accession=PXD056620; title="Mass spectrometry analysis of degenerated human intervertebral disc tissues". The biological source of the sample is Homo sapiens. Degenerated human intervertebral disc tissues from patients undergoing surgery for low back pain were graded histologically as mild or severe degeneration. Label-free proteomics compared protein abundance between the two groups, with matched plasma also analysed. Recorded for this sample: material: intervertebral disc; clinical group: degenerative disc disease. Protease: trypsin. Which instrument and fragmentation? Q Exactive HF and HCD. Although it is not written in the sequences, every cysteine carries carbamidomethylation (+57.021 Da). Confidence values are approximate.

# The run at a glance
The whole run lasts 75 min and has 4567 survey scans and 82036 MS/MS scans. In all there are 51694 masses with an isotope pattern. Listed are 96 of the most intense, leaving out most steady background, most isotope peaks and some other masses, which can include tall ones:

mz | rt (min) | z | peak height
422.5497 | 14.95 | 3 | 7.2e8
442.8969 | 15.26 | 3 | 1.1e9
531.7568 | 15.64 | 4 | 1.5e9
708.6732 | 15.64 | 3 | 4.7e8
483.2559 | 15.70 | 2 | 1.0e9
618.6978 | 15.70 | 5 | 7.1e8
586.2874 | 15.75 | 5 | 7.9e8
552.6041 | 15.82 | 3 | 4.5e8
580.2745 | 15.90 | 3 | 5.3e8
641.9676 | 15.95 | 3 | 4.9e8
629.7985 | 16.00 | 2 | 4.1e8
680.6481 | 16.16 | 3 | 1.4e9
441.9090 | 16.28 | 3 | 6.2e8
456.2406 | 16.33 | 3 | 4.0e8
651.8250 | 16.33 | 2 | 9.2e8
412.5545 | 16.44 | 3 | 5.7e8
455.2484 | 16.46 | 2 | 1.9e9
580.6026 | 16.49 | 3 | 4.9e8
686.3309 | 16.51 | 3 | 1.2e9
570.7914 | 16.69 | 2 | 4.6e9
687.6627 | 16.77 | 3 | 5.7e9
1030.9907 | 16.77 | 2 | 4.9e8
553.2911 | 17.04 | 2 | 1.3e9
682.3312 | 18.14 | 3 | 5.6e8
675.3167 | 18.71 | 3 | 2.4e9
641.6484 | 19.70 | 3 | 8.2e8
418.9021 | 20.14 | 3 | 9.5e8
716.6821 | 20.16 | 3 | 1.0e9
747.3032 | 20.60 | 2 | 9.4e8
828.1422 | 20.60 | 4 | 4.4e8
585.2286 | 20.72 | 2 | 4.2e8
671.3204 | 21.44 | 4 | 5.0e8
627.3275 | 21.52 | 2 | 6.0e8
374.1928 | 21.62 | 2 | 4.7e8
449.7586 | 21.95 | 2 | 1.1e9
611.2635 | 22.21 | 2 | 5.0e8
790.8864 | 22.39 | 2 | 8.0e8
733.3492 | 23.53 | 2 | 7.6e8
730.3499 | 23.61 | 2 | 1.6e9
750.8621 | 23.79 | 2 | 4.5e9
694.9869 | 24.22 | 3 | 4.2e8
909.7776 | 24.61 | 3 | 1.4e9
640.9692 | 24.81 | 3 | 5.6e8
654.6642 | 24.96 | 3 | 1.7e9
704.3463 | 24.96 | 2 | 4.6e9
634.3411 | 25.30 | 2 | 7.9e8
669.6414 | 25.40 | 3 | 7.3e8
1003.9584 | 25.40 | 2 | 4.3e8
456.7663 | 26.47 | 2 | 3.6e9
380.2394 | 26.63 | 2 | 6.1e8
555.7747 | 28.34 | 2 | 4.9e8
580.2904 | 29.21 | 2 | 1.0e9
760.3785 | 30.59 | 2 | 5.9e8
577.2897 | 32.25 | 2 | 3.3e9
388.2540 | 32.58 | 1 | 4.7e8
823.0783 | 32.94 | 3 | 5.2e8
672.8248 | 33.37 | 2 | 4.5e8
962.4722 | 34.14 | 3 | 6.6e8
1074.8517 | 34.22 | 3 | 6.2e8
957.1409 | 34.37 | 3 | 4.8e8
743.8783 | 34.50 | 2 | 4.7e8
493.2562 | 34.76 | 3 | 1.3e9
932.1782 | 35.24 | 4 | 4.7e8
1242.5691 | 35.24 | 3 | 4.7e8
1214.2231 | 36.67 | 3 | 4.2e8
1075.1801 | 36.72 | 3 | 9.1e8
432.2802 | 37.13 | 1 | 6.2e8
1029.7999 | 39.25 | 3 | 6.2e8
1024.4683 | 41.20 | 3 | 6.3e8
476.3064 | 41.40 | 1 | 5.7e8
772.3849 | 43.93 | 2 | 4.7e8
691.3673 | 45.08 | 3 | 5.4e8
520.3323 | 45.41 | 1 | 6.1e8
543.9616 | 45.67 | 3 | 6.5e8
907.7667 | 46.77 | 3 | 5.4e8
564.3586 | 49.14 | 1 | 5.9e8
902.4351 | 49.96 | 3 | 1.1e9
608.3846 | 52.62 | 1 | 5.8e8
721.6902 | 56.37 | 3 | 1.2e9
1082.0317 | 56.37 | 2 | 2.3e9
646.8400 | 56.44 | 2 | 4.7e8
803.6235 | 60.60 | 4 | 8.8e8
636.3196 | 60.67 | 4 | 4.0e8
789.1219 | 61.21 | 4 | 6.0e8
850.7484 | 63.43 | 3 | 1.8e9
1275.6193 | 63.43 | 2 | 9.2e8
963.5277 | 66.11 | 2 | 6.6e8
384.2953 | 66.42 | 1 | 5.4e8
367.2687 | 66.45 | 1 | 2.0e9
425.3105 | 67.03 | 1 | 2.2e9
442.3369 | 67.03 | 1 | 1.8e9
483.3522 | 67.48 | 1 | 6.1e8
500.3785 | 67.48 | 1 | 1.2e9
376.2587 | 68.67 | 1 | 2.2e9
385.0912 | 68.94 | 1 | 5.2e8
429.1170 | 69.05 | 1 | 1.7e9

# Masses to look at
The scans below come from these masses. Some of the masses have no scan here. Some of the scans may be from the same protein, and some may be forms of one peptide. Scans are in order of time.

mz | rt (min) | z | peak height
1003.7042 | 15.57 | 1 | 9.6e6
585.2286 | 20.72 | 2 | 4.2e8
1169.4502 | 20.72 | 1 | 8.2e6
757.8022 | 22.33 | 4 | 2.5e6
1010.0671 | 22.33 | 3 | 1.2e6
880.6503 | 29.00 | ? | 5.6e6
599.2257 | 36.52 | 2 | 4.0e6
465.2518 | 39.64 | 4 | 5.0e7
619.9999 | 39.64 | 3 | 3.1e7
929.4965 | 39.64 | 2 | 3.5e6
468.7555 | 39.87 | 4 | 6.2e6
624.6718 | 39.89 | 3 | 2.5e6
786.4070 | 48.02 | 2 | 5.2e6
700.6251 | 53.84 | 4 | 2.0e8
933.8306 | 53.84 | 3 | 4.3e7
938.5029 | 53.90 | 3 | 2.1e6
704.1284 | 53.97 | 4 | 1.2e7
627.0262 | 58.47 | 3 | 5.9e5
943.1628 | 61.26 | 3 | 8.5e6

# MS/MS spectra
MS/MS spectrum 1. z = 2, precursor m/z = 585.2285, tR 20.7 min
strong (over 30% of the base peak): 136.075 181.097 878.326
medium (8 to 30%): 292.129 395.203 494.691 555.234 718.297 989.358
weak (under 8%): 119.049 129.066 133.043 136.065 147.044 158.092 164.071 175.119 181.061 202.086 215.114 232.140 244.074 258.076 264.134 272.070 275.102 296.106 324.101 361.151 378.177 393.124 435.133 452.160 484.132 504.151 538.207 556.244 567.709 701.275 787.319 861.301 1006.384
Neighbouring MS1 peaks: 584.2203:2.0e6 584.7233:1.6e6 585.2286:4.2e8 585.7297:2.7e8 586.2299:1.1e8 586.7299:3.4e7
Fragment ions: 175.119: y_1+ +R | 232.140: y_2+ +G | 395.203: y_3+ +Y | 555.234: y_4+ +C | 718.297: y_5+ +Y | 878.326: y_6+ +C | 1006.384: y_7+ +Q | 292.129: b_2+ +YQ | 452.160: b_3+ +C | 158.092: y_1-NH3+ | 215.114: y_2-NH3+ | 378.177: y_3-NH3+ | 538.207: y_4-NH3+ | 701.275: y_5-NH3+ | 861.301: y_6-NH3+ | 989.358: y_7-NH3+ | 275.102: b_2-NH3+ | 435.133: b_3-NH3+ | 264.134: a_2+ | 296.106: internal-CY-CO | 324.101: internal-CY | 484.132: internal-CYC | 133.043: C(cam) immonium | 136.075: Y immonium
Matches: {"YQCYCYGR": 0.99}
Source protein: Fibronectin (FN1, P02751)

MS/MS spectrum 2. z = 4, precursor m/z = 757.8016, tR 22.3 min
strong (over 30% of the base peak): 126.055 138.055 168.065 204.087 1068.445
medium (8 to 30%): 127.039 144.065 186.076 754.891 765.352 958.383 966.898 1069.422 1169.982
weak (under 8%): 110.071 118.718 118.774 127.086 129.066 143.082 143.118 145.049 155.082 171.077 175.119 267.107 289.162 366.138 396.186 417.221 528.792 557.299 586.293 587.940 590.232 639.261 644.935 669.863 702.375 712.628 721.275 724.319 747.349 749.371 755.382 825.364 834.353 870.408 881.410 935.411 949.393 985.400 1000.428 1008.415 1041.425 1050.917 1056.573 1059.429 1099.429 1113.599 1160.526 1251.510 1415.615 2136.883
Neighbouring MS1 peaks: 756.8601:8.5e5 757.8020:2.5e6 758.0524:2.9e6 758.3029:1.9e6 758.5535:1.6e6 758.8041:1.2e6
Fragment ions: 175.119: y_1+ +R | 417.221: y_4+ +GQG | 724.319: y_6+ +CF | 825.364: y_7+ +T | 985.400: y_8+ +C | 1099.429: y_9+ +N | 267.107: b_2+ +HE | 590.232: b_5+ +EGH | 721.275: b_6+ +M | 834.353: b_7+ +L | 138.055: oxonium HexNAc fragment | 144.065: oxonium HexNAc fragment | 168.065: oxonium HexNAc-2H2O | 186.076: oxonium HexNAc-H2O | 204.087: oxonium HexNAc | 366.138: oxonium HexHexNAc | 644.935: Y0+++ | 712.628: Y1+++ | 966.898: Y0++ | 1068.445: Y1++ | 1169.982: Y2++ | 110.071: H immonium
Matches: {"HEEGHMLN[Glycan:HexNAc3Hex3]CTCFGQGR": 0.90}
Source protein: Fibronectin (FN1, P02751)

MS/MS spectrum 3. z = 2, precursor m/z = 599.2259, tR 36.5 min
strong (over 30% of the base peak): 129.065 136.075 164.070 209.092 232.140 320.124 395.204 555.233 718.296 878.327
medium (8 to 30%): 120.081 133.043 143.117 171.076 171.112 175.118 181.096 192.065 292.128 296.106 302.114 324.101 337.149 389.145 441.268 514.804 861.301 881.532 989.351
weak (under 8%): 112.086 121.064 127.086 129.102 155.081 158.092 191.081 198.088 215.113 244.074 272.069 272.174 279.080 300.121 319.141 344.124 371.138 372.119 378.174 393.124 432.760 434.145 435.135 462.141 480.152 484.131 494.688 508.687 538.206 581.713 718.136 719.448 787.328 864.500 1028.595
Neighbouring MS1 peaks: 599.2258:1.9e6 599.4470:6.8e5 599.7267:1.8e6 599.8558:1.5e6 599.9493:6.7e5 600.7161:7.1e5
Relative to scan 1, this peptide measures about 27.99 Da heavier. Recurring here: that scan's y_1+, y_2+, y_3+, y_4+, y_5+ and y_6+. Moved by the same mass: scan 1's b_2+ to 320.124, b_3+ to 480.152.
Fragment ions: 175.118: y_1+ +R | 232.140: y_2+ +G | 395.204: y_3+ +Y | 555.233: y_4+ +C | 718.296: y_5+ +Y | 878.327: y_6+ +C | 192.065: b_1+ +[Formyl]-Y | 320.124: b_2+ +Q | 480.152: b_3+ +C | 158.092: y_1-NH3+ | 215.113: y_2-NH3+ | 378.174: y_3-NH3+ | 538.206: y_4-NH3+ | 861.301: y_6-NH3+ | 989.351: y_7-NH3+ | 302.114: b_2-H2O+ | 462.141: b_3-H2O+ | 164.070: a_1+ | 292.128: a_2+ | 296.106: internal-CY-CO | 324.101: internal-CY | 484.131: internal-CYC | 112.086: R-NH3 immonium | 133.043: C(cam) immonium | 136.075: Y immonium
Matches: {"[Formyl]-YQCYCYGR": 0.90}
Source protein: Fibronectin (FN1, P02751)

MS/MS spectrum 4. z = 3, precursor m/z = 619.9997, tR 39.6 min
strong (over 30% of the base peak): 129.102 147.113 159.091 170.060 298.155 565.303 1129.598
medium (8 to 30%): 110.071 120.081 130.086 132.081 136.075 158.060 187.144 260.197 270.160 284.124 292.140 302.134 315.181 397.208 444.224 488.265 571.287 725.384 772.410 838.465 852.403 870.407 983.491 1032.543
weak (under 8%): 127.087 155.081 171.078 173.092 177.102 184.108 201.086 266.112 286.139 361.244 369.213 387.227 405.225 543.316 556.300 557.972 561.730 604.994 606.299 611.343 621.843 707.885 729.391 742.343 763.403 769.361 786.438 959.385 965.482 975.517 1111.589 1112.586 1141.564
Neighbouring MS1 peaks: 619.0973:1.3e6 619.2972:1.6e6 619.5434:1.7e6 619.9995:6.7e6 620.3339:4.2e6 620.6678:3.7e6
Fragment ions: 147.113: y_1+ +K | 260.197: y_2+ +I | 361.244: y_3+ +T | 611.343: y_5+ +SY | 725.384: y_6+ +N | 838.465: y_7+ +L | 975.517: y_8+ +H | 488.265: y_8++ | 1032.543: y_9+ +G | 1129.598: y_10+ +P | 565.303: y_10++ | 621.843: y_11++ +I | 707.885: y_13++ +AT | 772.410: y_14++ +E | 557.972: y_15+++ +K | 315.181: b_2+ +WK | 444.224: b_3+ +E | 729.391: b_6+ +ATI | 129.102: y_1-H2O+ | 130.086: y_1-NH3+ | 1111.589: y_10-H2O+ | 556.300: y_10-H2O++ | 763.403: y_14-H2O++ | 298.155: b_2-NH3+ | 127.087: internal-PG-CO | 155.081: internal-PG | 173.092: internal-AT | 201.086: internal-EA | 284.124: internal-EAT-H2O | 292.140: internal-PGH | 302.134: internal-EAT | 369.213: internal-TIPG | 405.225: internal-IPGH | 606.299: internal-PGHLNS | 110.071: H immonium | 136.075: Y immonium | 159.091: W immonium | 1112.586: y_10-H2O+ 13C
Matches: {"WKEATIPGHLNSYTIK": 0.99}
Source protein: Fibronectin (FN1, P02751)

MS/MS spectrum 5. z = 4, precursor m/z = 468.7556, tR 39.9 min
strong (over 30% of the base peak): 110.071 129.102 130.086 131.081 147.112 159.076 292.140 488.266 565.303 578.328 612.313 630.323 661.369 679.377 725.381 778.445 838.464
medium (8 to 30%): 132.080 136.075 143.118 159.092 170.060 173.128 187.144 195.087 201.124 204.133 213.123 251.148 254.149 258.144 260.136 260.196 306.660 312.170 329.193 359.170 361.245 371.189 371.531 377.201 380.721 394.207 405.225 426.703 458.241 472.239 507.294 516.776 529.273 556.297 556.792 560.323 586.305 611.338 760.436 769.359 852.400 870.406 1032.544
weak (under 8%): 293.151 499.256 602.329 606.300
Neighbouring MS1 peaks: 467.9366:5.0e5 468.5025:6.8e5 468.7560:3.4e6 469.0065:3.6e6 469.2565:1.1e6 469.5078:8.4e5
Against scan 4, the neutral mass is about 14.02 Da heavier. Recurring here: scan 4's y_2+, y_3+, y_5+, y_6+, y_7+, y_8++, y_9+ and y_10++. Shifted by that mass: scan 4's b_2+ to 329.193, b_3+ to 458.241.
Fragment ions: 147.112: y_1+ +K | 260.196: y_2+ +I | 361.245: y_3+ +T | 611.338: y_5+ +SY | 725.381: y_6+ +N | 838.464: y_7+ +L | 488.266: y_8++ +H | 1032.544: y_9+ +G | 516.776: y_9++ | 565.303: y_10++ +P | 377.201: y_10+++ | 329.193: b_2+ +WK[Methyl] | 458.241: b_3+ +E | 529.273: b_4+ +A | 630.323: b_5+ +T | 129.102: y_1-H2O+ | 130.086: y_1-NH3+ | 556.297: y_10-H2O++ | 556.792: y_10-NH3++ | 312.170: b_2-NH3+ | 612.313: b_5-H2O+ | 306.660: b_5-H2O++ | 602.329: a_5+ | 195.087: internal-GH | 251.148: internal-HL | 292.140: internal-PGH | 405.225: internal-IPGH | 606.300: internal-PGHLNS | 110.071: H immonium | 136.075: Y immonium | 159.092: W immonium
Matches: {"WK[Methyl]EATIPGHLNSYTIK": 0.90}
Source protein: Fibronectin (FN1, P02751)

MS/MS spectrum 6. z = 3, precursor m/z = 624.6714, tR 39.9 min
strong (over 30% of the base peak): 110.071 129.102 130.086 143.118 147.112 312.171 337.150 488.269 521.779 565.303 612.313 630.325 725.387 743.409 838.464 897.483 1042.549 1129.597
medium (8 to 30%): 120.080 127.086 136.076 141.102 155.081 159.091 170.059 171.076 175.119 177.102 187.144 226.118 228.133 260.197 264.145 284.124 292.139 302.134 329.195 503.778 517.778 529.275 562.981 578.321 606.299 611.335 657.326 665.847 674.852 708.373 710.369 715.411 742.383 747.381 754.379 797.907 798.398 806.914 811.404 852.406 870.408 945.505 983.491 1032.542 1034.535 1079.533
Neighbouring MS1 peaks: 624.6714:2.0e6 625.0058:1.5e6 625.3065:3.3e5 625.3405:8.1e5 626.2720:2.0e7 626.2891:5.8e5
Same neutral mass as scan 5, in a different charge state and at about the same time. The peaks in common include scan 5's y_1+, y_2+, y_5+, y_6+, y_7+, y_8++, y_9+ and y_10++.
Fragment ions: 147.112: y_1+ +K | 260.197: y_2+ +I | 611.335: y_5+ +SYT | 725.387: y_6+ +N | 838.464: y_7+ +L | 488.269: y_8++ +H | 1032.542: y_9+ +G | 1129.597: y_10+ +P | 565.303: y_10++ | 329.195: b_2+ +WK[Methyl] | 529.275: b_4+ +EA | 630.325: b_5+ +T | 743.409: b_6+ +I | 897.483: b_8+ +PG | 1034.535: b_9+ +H | 517.778: b_9++ | 674.852: b_12++ +LNS | 806.914: b_14++ +YT | 129.102: y_1-H2O+ | 130.086: y_1-NH3+ | 312.171: b_2-NH3+ | 612.313: b_5-H2O+ | 665.847: b_12-H2O++ | 747.381: b_13-H2O++ | 797.907: b_14-H2O++ | 798.398: b_14-NH3++ | 715.411: a_6+ | 127.086: internal-PG-CO | 155.081: internal-PG | 228.133: internal-LN | 284.124: internal-EAT-H2O | 292.139: internal-PGH | 302.134: internal-EAT | 606.299: internal-PGHLNS | 110.071: H immonium | 136.076: Y immonium | 159.091: W immonium
Matches: {"WK[Methyl]EATIPGHLNSYTIK": 0.90}
Source protein: Fibronectin (FN1, P02751)

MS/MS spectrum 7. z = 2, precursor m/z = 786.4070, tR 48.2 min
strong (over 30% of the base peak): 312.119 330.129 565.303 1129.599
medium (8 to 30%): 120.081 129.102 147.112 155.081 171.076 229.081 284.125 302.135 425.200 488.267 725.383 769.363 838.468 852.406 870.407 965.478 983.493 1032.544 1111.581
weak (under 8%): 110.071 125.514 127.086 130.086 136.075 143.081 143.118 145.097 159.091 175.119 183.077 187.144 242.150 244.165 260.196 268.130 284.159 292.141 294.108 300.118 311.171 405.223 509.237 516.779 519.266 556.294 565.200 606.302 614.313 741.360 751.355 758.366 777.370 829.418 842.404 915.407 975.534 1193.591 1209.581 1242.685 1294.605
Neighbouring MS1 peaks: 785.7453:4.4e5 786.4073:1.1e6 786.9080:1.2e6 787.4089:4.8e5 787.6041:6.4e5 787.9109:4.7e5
Against scan 4, this peptide measures about 286.18 Da lighter. Shared peaks include that scan's y_2+, y_6+, y_7+, y_8+, y_8++, y_9+, y_10+ and y_10++.
Fragment ions: 147.112: y_1+ +K | 260.196: y_2+ +I | 725.383: y_6+ | 838.468: y_7+ +L | 975.534: y_8+ +H | 488.267: y_8++ | 1032.544: y_9+ +G | 516.779: y_9++ | 1129.599: y_10+ +P | 565.303: y_10++ | 1242.685: y_11+ +I | 229.081: b_2+ +[Formyl]-EA | 330.129: b_3+ +T | 129.102: y_1-H2O+ | 130.086: y_1-NH3+ | 1111.581: y_10-H2O+ | 556.294: y_10-H2O++ | 312.119: b_3-H2O+ | 425.200: b_4-H2O+ | 829.418: b_8-H2O+ | 1294.605: b_12-H2O+ | 302.135: a_3+ | 127.086: internal-PG-CO | 155.081: internal-PG | 292.141: internal-PGH | 405.223: internal-IPGH | 519.266: internal-PGHLN | 606.302: internal-PGHLNS | 110.071: H immonium | 136.075: Y immonium
Matches: {"[Formyl]-EATIPGHLNSYTIK": 0.90}
Source protein: Fibronectin (FN1, P02751)

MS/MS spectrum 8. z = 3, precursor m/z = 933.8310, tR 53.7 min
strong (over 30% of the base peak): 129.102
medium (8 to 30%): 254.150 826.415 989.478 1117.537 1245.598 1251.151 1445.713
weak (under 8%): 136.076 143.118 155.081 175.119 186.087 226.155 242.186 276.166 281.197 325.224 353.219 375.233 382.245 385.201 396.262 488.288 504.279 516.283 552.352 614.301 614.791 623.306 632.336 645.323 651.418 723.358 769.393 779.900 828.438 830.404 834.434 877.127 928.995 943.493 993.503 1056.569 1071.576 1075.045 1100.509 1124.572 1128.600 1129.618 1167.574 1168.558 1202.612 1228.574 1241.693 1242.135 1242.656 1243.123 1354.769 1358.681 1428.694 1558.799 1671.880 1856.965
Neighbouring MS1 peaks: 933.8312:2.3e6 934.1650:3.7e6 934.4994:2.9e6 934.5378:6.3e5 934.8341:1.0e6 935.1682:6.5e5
Fragment ions: 175.119: y_1+ +R | 276.166: y_2+ +T | 375.233: y_3+ +V | 504.279: y_4+ +E | 632.336: y_5+ +Q | 769.393: y_6+ +H | 385.201: y_6++ | 826.415: y_7+ +G | 989.478: y_8+ +Y | 1117.537: y_9+ +Q | 1245.598: y_10+ +Q | 623.306: y_10++ | 1358.681: y_11+ +I | 1445.713: y_12+ +S | 723.358: y_12++ | 1558.799: y_13+ +I | 779.900: y_13++ | 1671.880: y_14+ +L | 1856.965: y_16+ +GQ | 928.995: y_16++ | 993.503: y_17++ +E | 1075.045: y_18++ +Y | 1124.572: y_19++ +V | 1202.612: y_21++ +GV | 1251.151: y_22++ +P | 834.434: y_22+++ | 877.127: y_23+++ +K | 396.262: b_4+ | 552.352: b_6+ +GV | 651.418: b_7+ +V | 1128.600: b_11+ | 1241.693: b_12+ +L | 1354.769: b_13+ +I | 1100.509: y_9-NH3+ | 1228.574: y_10-NH3+ | 614.301: y_10-H2O++ | 614.791: y_10-NH3++ | 1428.694: y_12-NH3+ | 1242.135: y_22-H2O++ | 281.197: b_3-H2O+ | 143.118: a_2+ | 155.081: internal-PG | 186.087: internal-GQ | 226.155: internal-KP | 242.186: internal-LK | 254.150: internal-PGV | 353.219: internal-PGVV | 382.245: internal-KPGV | 516.283: internal-PGVVY | 645.323: internal-PGVVYE | 136.076: Y immonium
Matches: {"GLKPGVVYEGQLISIQQYGHQEVTR": 0.99}
Source protein: Fibronectin (FN1, P02751)

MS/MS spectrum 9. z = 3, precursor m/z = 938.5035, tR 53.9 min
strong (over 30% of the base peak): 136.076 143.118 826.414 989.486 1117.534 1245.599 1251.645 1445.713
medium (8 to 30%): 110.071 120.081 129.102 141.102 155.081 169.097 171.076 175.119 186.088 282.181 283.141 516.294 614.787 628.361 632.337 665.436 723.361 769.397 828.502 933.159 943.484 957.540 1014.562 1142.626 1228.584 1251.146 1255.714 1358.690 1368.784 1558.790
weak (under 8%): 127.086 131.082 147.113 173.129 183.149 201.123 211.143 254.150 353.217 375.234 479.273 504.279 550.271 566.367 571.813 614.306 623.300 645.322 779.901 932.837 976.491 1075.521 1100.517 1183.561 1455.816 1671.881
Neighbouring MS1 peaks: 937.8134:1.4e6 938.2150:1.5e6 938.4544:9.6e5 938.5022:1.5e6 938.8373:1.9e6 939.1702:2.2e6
Relative to scan 8, the neutral mass is about 14.02 Da heavier. Shared peaks include that scan's y_10++, y_11+, y_12+, y_12++, y_13+, y_13++, y_14+ and y_22++. Moved by the same mass: that scan's b_6+ to 566.367, b_7+ to 665.436, b_11+ to 1142.626, b_12+ to 1255.714, b_13+ to 1368.784.
Fragment ions: 175.119: y_1+ +R | 375.234: y_3+ +VT | 504.279: y_4+ +E | 632.337: y_5+ +Q | 769.397: y_6+ +H | 826.414: y_7+ +G | 989.486: y_8+ +Y | 1117.534: y_9+ +Q | 1245.599: y_10+ +Q | 623.300: y_10++ | 1358.690: y_11+ +I | 1445.713: y_12+ +S | 723.361: y_12++ | 1558.790: y_13+ +I | 779.901: y_13++ | 1671.881: y_14+ +L | 1251.146: y_22++ | 566.367: b_6+ | 665.436: b_7+ +V | 828.502: b_8+ +Y | 957.540: b_9+ +E | 479.273: b_9++ | 1014.562: b_10+ +G | 1142.626: b_11+ +Q | 571.813: b_11++ | 1255.714: b_12+ +L | 628.361: b_12++ | 1368.784: b_13+ +I | 1455.816: b_14+ +S | 1100.517: y_9-NH3+ | 550.271: y_9-H2O++ | 1228.584: y_10-NH3+ | 614.306: y_10-H2O++ | 614.787: y_10-NH3++ | 143.118: a_2+ | 932.837: p-NH3+++ | 127.086: internal-PG-CO | 155.081: internal-PG | 173.129: internal-IS-CO | 186.088: internal-GQ | 201.123: internal-IS | 254.150: internal-PGV | 353.217: internal-PGVV | 645.322: internal-PGVVYE | 110.071: H immonium | 136.076: Y immonium | 1251.645: y_22++ 13C
Matches: {"GLK[Methyl]PGVVYEGQLISIQQYGHQEVTR": 0.85}
Source protein: Fibronectin (FN1, P02751)

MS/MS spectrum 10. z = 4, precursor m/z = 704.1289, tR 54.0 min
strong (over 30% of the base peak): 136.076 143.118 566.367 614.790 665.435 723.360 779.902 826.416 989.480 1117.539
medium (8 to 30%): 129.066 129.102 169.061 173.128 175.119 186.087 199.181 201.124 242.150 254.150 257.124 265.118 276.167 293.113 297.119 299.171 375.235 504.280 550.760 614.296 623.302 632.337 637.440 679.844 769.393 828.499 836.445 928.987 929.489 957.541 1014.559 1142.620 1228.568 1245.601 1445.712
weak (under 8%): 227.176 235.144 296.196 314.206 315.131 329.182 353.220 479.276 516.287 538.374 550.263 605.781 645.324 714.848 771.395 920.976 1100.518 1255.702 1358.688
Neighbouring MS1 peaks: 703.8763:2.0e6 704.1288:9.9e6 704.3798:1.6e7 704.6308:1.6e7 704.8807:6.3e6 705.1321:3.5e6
The same neutral mass as scan 9, at another charge and at about the same time. Recurring here: scan 9's y_8+, y_9+, y_10+, y_10++, y_11+, y_12+, y_12++ and y_13++.
Fragment ions: 175.119: y_1+ +R | 276.167: y_2+ +T | 375.235: y_3+ +V | 504.280: y_4+ +E | 632.337: y_5+ +Q | 769.393: y_6+ +H | 826.416: y_7+ +G | 989.480: y_8+ +Y | 1117.539: y_9+ +Q | 1245.601: y_10+ +Q | 623.302: y_10++ | 1358.688: y_11+ +I | 679.844: y_11++ | 1445.712: y_12+ +S | 723.360: y_12++ | 779.902: y_13++ +I | 836.445: y_14++ +L | 928.987: y_16++ +GQ | 566.367: b_6+ | 665.435: b_7+ +V | 828.499: b_8+ +Y | 957.541: b_9+ +E | 479.276: b_9++ | 1014.559: b_10+ +G | 1142.620: b_11+ +Q | 1255.702: b_12+ +L | 1100.518: y_9-NH3+ | 550.263: y_9-H2O++ | 550.760: y_9-NH3++ | 1228.568: y_10-NH3+ | 614.296: y_10-H2O++ | 614.790: y_10-NH3++ | 714.848: y_12-NH3++ | 771.395: y_13-NH3++ | 296.196: b_3-NH3+ | 143.118: a_2+ | 538.374: a_6+ | 637.440: a_7+ | 173.128: internal-IS-CO | 186.087: internal-GQ | 199.181: internal-LI-CO | 201.124: internal-IS | 227.176: internal-LI | 242.150: internal-QL | 254.150: internal-PGV | 257.124: internal-QQ | 265.118: internal-YE-CO | 293.113: internal-YE | 297.119: internal-EGQ-H2O | 299.171: internal-GQL | 314.206: internal-LIS | 315.131: internal-EGQ | 329.182: internal-SIQ | 353.220: internal-PGVV | 645.324: internal-PGVVYE | 136.076: Y immonium | 929.489: y_16++ 13C
Matches: {"GLK[Methyl]PGVVYEGQLISIQQYGHQEVTR": 0.85}
Source protein: Fibronectin (FN1, P02751)

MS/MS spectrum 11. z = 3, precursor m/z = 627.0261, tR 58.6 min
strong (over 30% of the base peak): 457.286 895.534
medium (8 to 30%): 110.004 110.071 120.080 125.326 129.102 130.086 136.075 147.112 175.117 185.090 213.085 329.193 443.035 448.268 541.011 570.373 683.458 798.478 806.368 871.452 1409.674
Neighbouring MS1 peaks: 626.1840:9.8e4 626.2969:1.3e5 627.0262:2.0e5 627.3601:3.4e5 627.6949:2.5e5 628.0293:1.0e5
Fragment ions: 147.112: y_1+ +K | 457.286: y_4+ +PGR | 570.373: y_5+ +L | 683.458: y_6+ +L | 798.478: y_7+ +D | 895.534: y_8+ +P | 448.268: y_8++ | 871.452: b_9+ | 129.102: y_1-H2O+ | 130.086: y_1-NH3+ | 185.090: internal-PS | 213.085: internal-PD
Matches: {"LPSTATSVNIPDLLPGRK": 0.90}
Source protein: Fibronectin (FN1, P02751)

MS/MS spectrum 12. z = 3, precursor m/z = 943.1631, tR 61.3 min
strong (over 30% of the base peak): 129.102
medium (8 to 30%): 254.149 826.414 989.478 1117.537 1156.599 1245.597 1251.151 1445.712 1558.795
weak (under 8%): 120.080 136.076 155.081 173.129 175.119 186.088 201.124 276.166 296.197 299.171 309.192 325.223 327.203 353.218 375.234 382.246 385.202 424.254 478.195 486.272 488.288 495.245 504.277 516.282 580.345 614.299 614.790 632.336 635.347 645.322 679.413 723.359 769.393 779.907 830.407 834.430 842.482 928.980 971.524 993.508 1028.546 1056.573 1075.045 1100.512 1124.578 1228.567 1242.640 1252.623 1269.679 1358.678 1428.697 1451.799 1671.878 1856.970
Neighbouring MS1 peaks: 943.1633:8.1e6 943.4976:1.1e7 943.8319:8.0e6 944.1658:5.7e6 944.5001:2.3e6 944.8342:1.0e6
Compared with scan 8, the neutral mass is about 28.00 Da heavier. Shared peaks include that scan's y_14+, y_16+, y_16++, y_17++, y_18++, y_19++, y_22++ and y_22+++. Moved by the same mass: that scan's b_4+ to 424.254, b_6+ to 580.345, b_7+ to 679.413, b_11+ to 1156.599, b_12+ to 1269.679.
Fragment ions: 175.119: y_1+ +R | 276.166: y_2+ +T | 375.234: y_3+ +V | 504.277: y_4+ +E | 632.336: y_5+ +Q | 769.393: y_6+ +H | 385.202: y_6++ | 826.414: y_7+ +G | 989.478: y_8+ +Y | 495.245: y_8++ | 1117.537: y_9+ +Q | 1245.597: y_10+ +Q | 1358.678: y_11+ +I | 1445.712: y_12+ +S | 723.359: y_12++ | 1558.795: y_13+ +I | 779.907: y_13++ | 1671.878: y_14+ +L | 1856.970: y_16+ +GQ | 928.980: y_16++ | 993.508: y_17++ +E | 1075.045: y_18++ +Y | 1124.578: y_19++ +V | 1251.151: y_22++ +PGV | 834.430: y_22+++ | 327.203: b_3+ +[Formyl]-GLK | 424.254: b_4+ +P | 580.345: b_6+ +GV | 679.413: b_7+ +V | 842.482: b_8+ +Y | 971.524: b_9+ +E | 1028.546: b_10+ +G | 1156.599: b_11+ +Q | 1269.679: b_12+ +L | 635.347: b_12++ | 1100.512: y_9-NH3+ | 1228.567: y_10-NH3+ | 614.299: y_10-H2O++ | 614.790: y_10-NH3++ | 1428.697: y_12-NH3+ | 1242.640: y_22-NH3++ | 309.192: b_3-H2O+ | 1451.799: b_14-H2O+ | 155.081: internal-PG | 173.129: internal-IS-CO | 186.088: internal-GQ | 201.124: internal-IS | 254.149: internal-PGV | 299.171: internal-GQL | 353.218: internal-PGVV | 382.246: internal-KPGV | 478.195: internal-YEGQ | 516.282: internal-PGVVY | 645.322: internal-PGVVYE | 136.076: Y immonium
Matches: {"[Formyl]-GLKPGVVYEGQLISIQQYGHQEVTR": 0.80, "GLK[Formyl]PGVVYEGQLISIQQYGHQEVTR": 0.10}
The fragments leave the site open.
Source protein: Fibronectin (FN1, P02751)

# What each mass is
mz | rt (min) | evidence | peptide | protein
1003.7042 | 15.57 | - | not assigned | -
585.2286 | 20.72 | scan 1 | YQCYCYGR | FN1
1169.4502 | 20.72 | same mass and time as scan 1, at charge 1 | YQCYCYGR | FN1
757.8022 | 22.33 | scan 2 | HEEGHMLN[Glycan:HexNAc3Hex3]CTCFGQGR | FN1
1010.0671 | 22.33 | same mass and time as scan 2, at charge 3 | HEEGHMLN[Glycan:HexNAc3Hex3]CTCFGQGR | FN1
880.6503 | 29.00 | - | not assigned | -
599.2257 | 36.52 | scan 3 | [Formyl]-YQCYCYGR | FN1
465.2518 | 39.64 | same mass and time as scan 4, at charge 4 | WKEATIPGHLNSYTIK | FN1
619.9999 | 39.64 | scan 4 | WKEATIPGHLNSYTIK | FN1
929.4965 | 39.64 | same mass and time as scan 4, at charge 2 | WKEATIPGHLNSYTIK | FN1
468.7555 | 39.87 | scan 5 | WK[Methyl]EATIPGHLNSYTIK | FN1
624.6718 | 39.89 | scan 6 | WK[Methyl]EATIPGHLNSYTIK | FN1
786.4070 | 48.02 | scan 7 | [Formyl]-EATIPGHLNSYTIK | FN1
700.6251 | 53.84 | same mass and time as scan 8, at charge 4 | GLKPGVVYEGQLISIQQYGHQEVTR | FN1
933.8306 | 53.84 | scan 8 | GLKPGVVYEGQLISIQQYGHQEVTR | FN1
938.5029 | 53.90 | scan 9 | GLK[Methyl]PGVVYEGQLISIQQYGHQEVTR | FN1
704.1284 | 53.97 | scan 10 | GLK[Methyl]PGVVYEGQLISIQQYGHQEVTR | FN1
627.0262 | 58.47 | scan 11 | LPSTATSVNIPDLLPGRK | FN1
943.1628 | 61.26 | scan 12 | [Formyl]-GLKPGVVYEGQLISIQQYGHQEVTR (site uncertain) | FN1

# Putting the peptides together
- Scans 1, 2, 3, 4, 5, 6, 7, 8, 9, 10, 11 and 12: 6 peptides of Fibronectin (FN1, P02751). These scans cover residues 535-550, 585-592, 654-694 and 768-785 of its 2477 residues.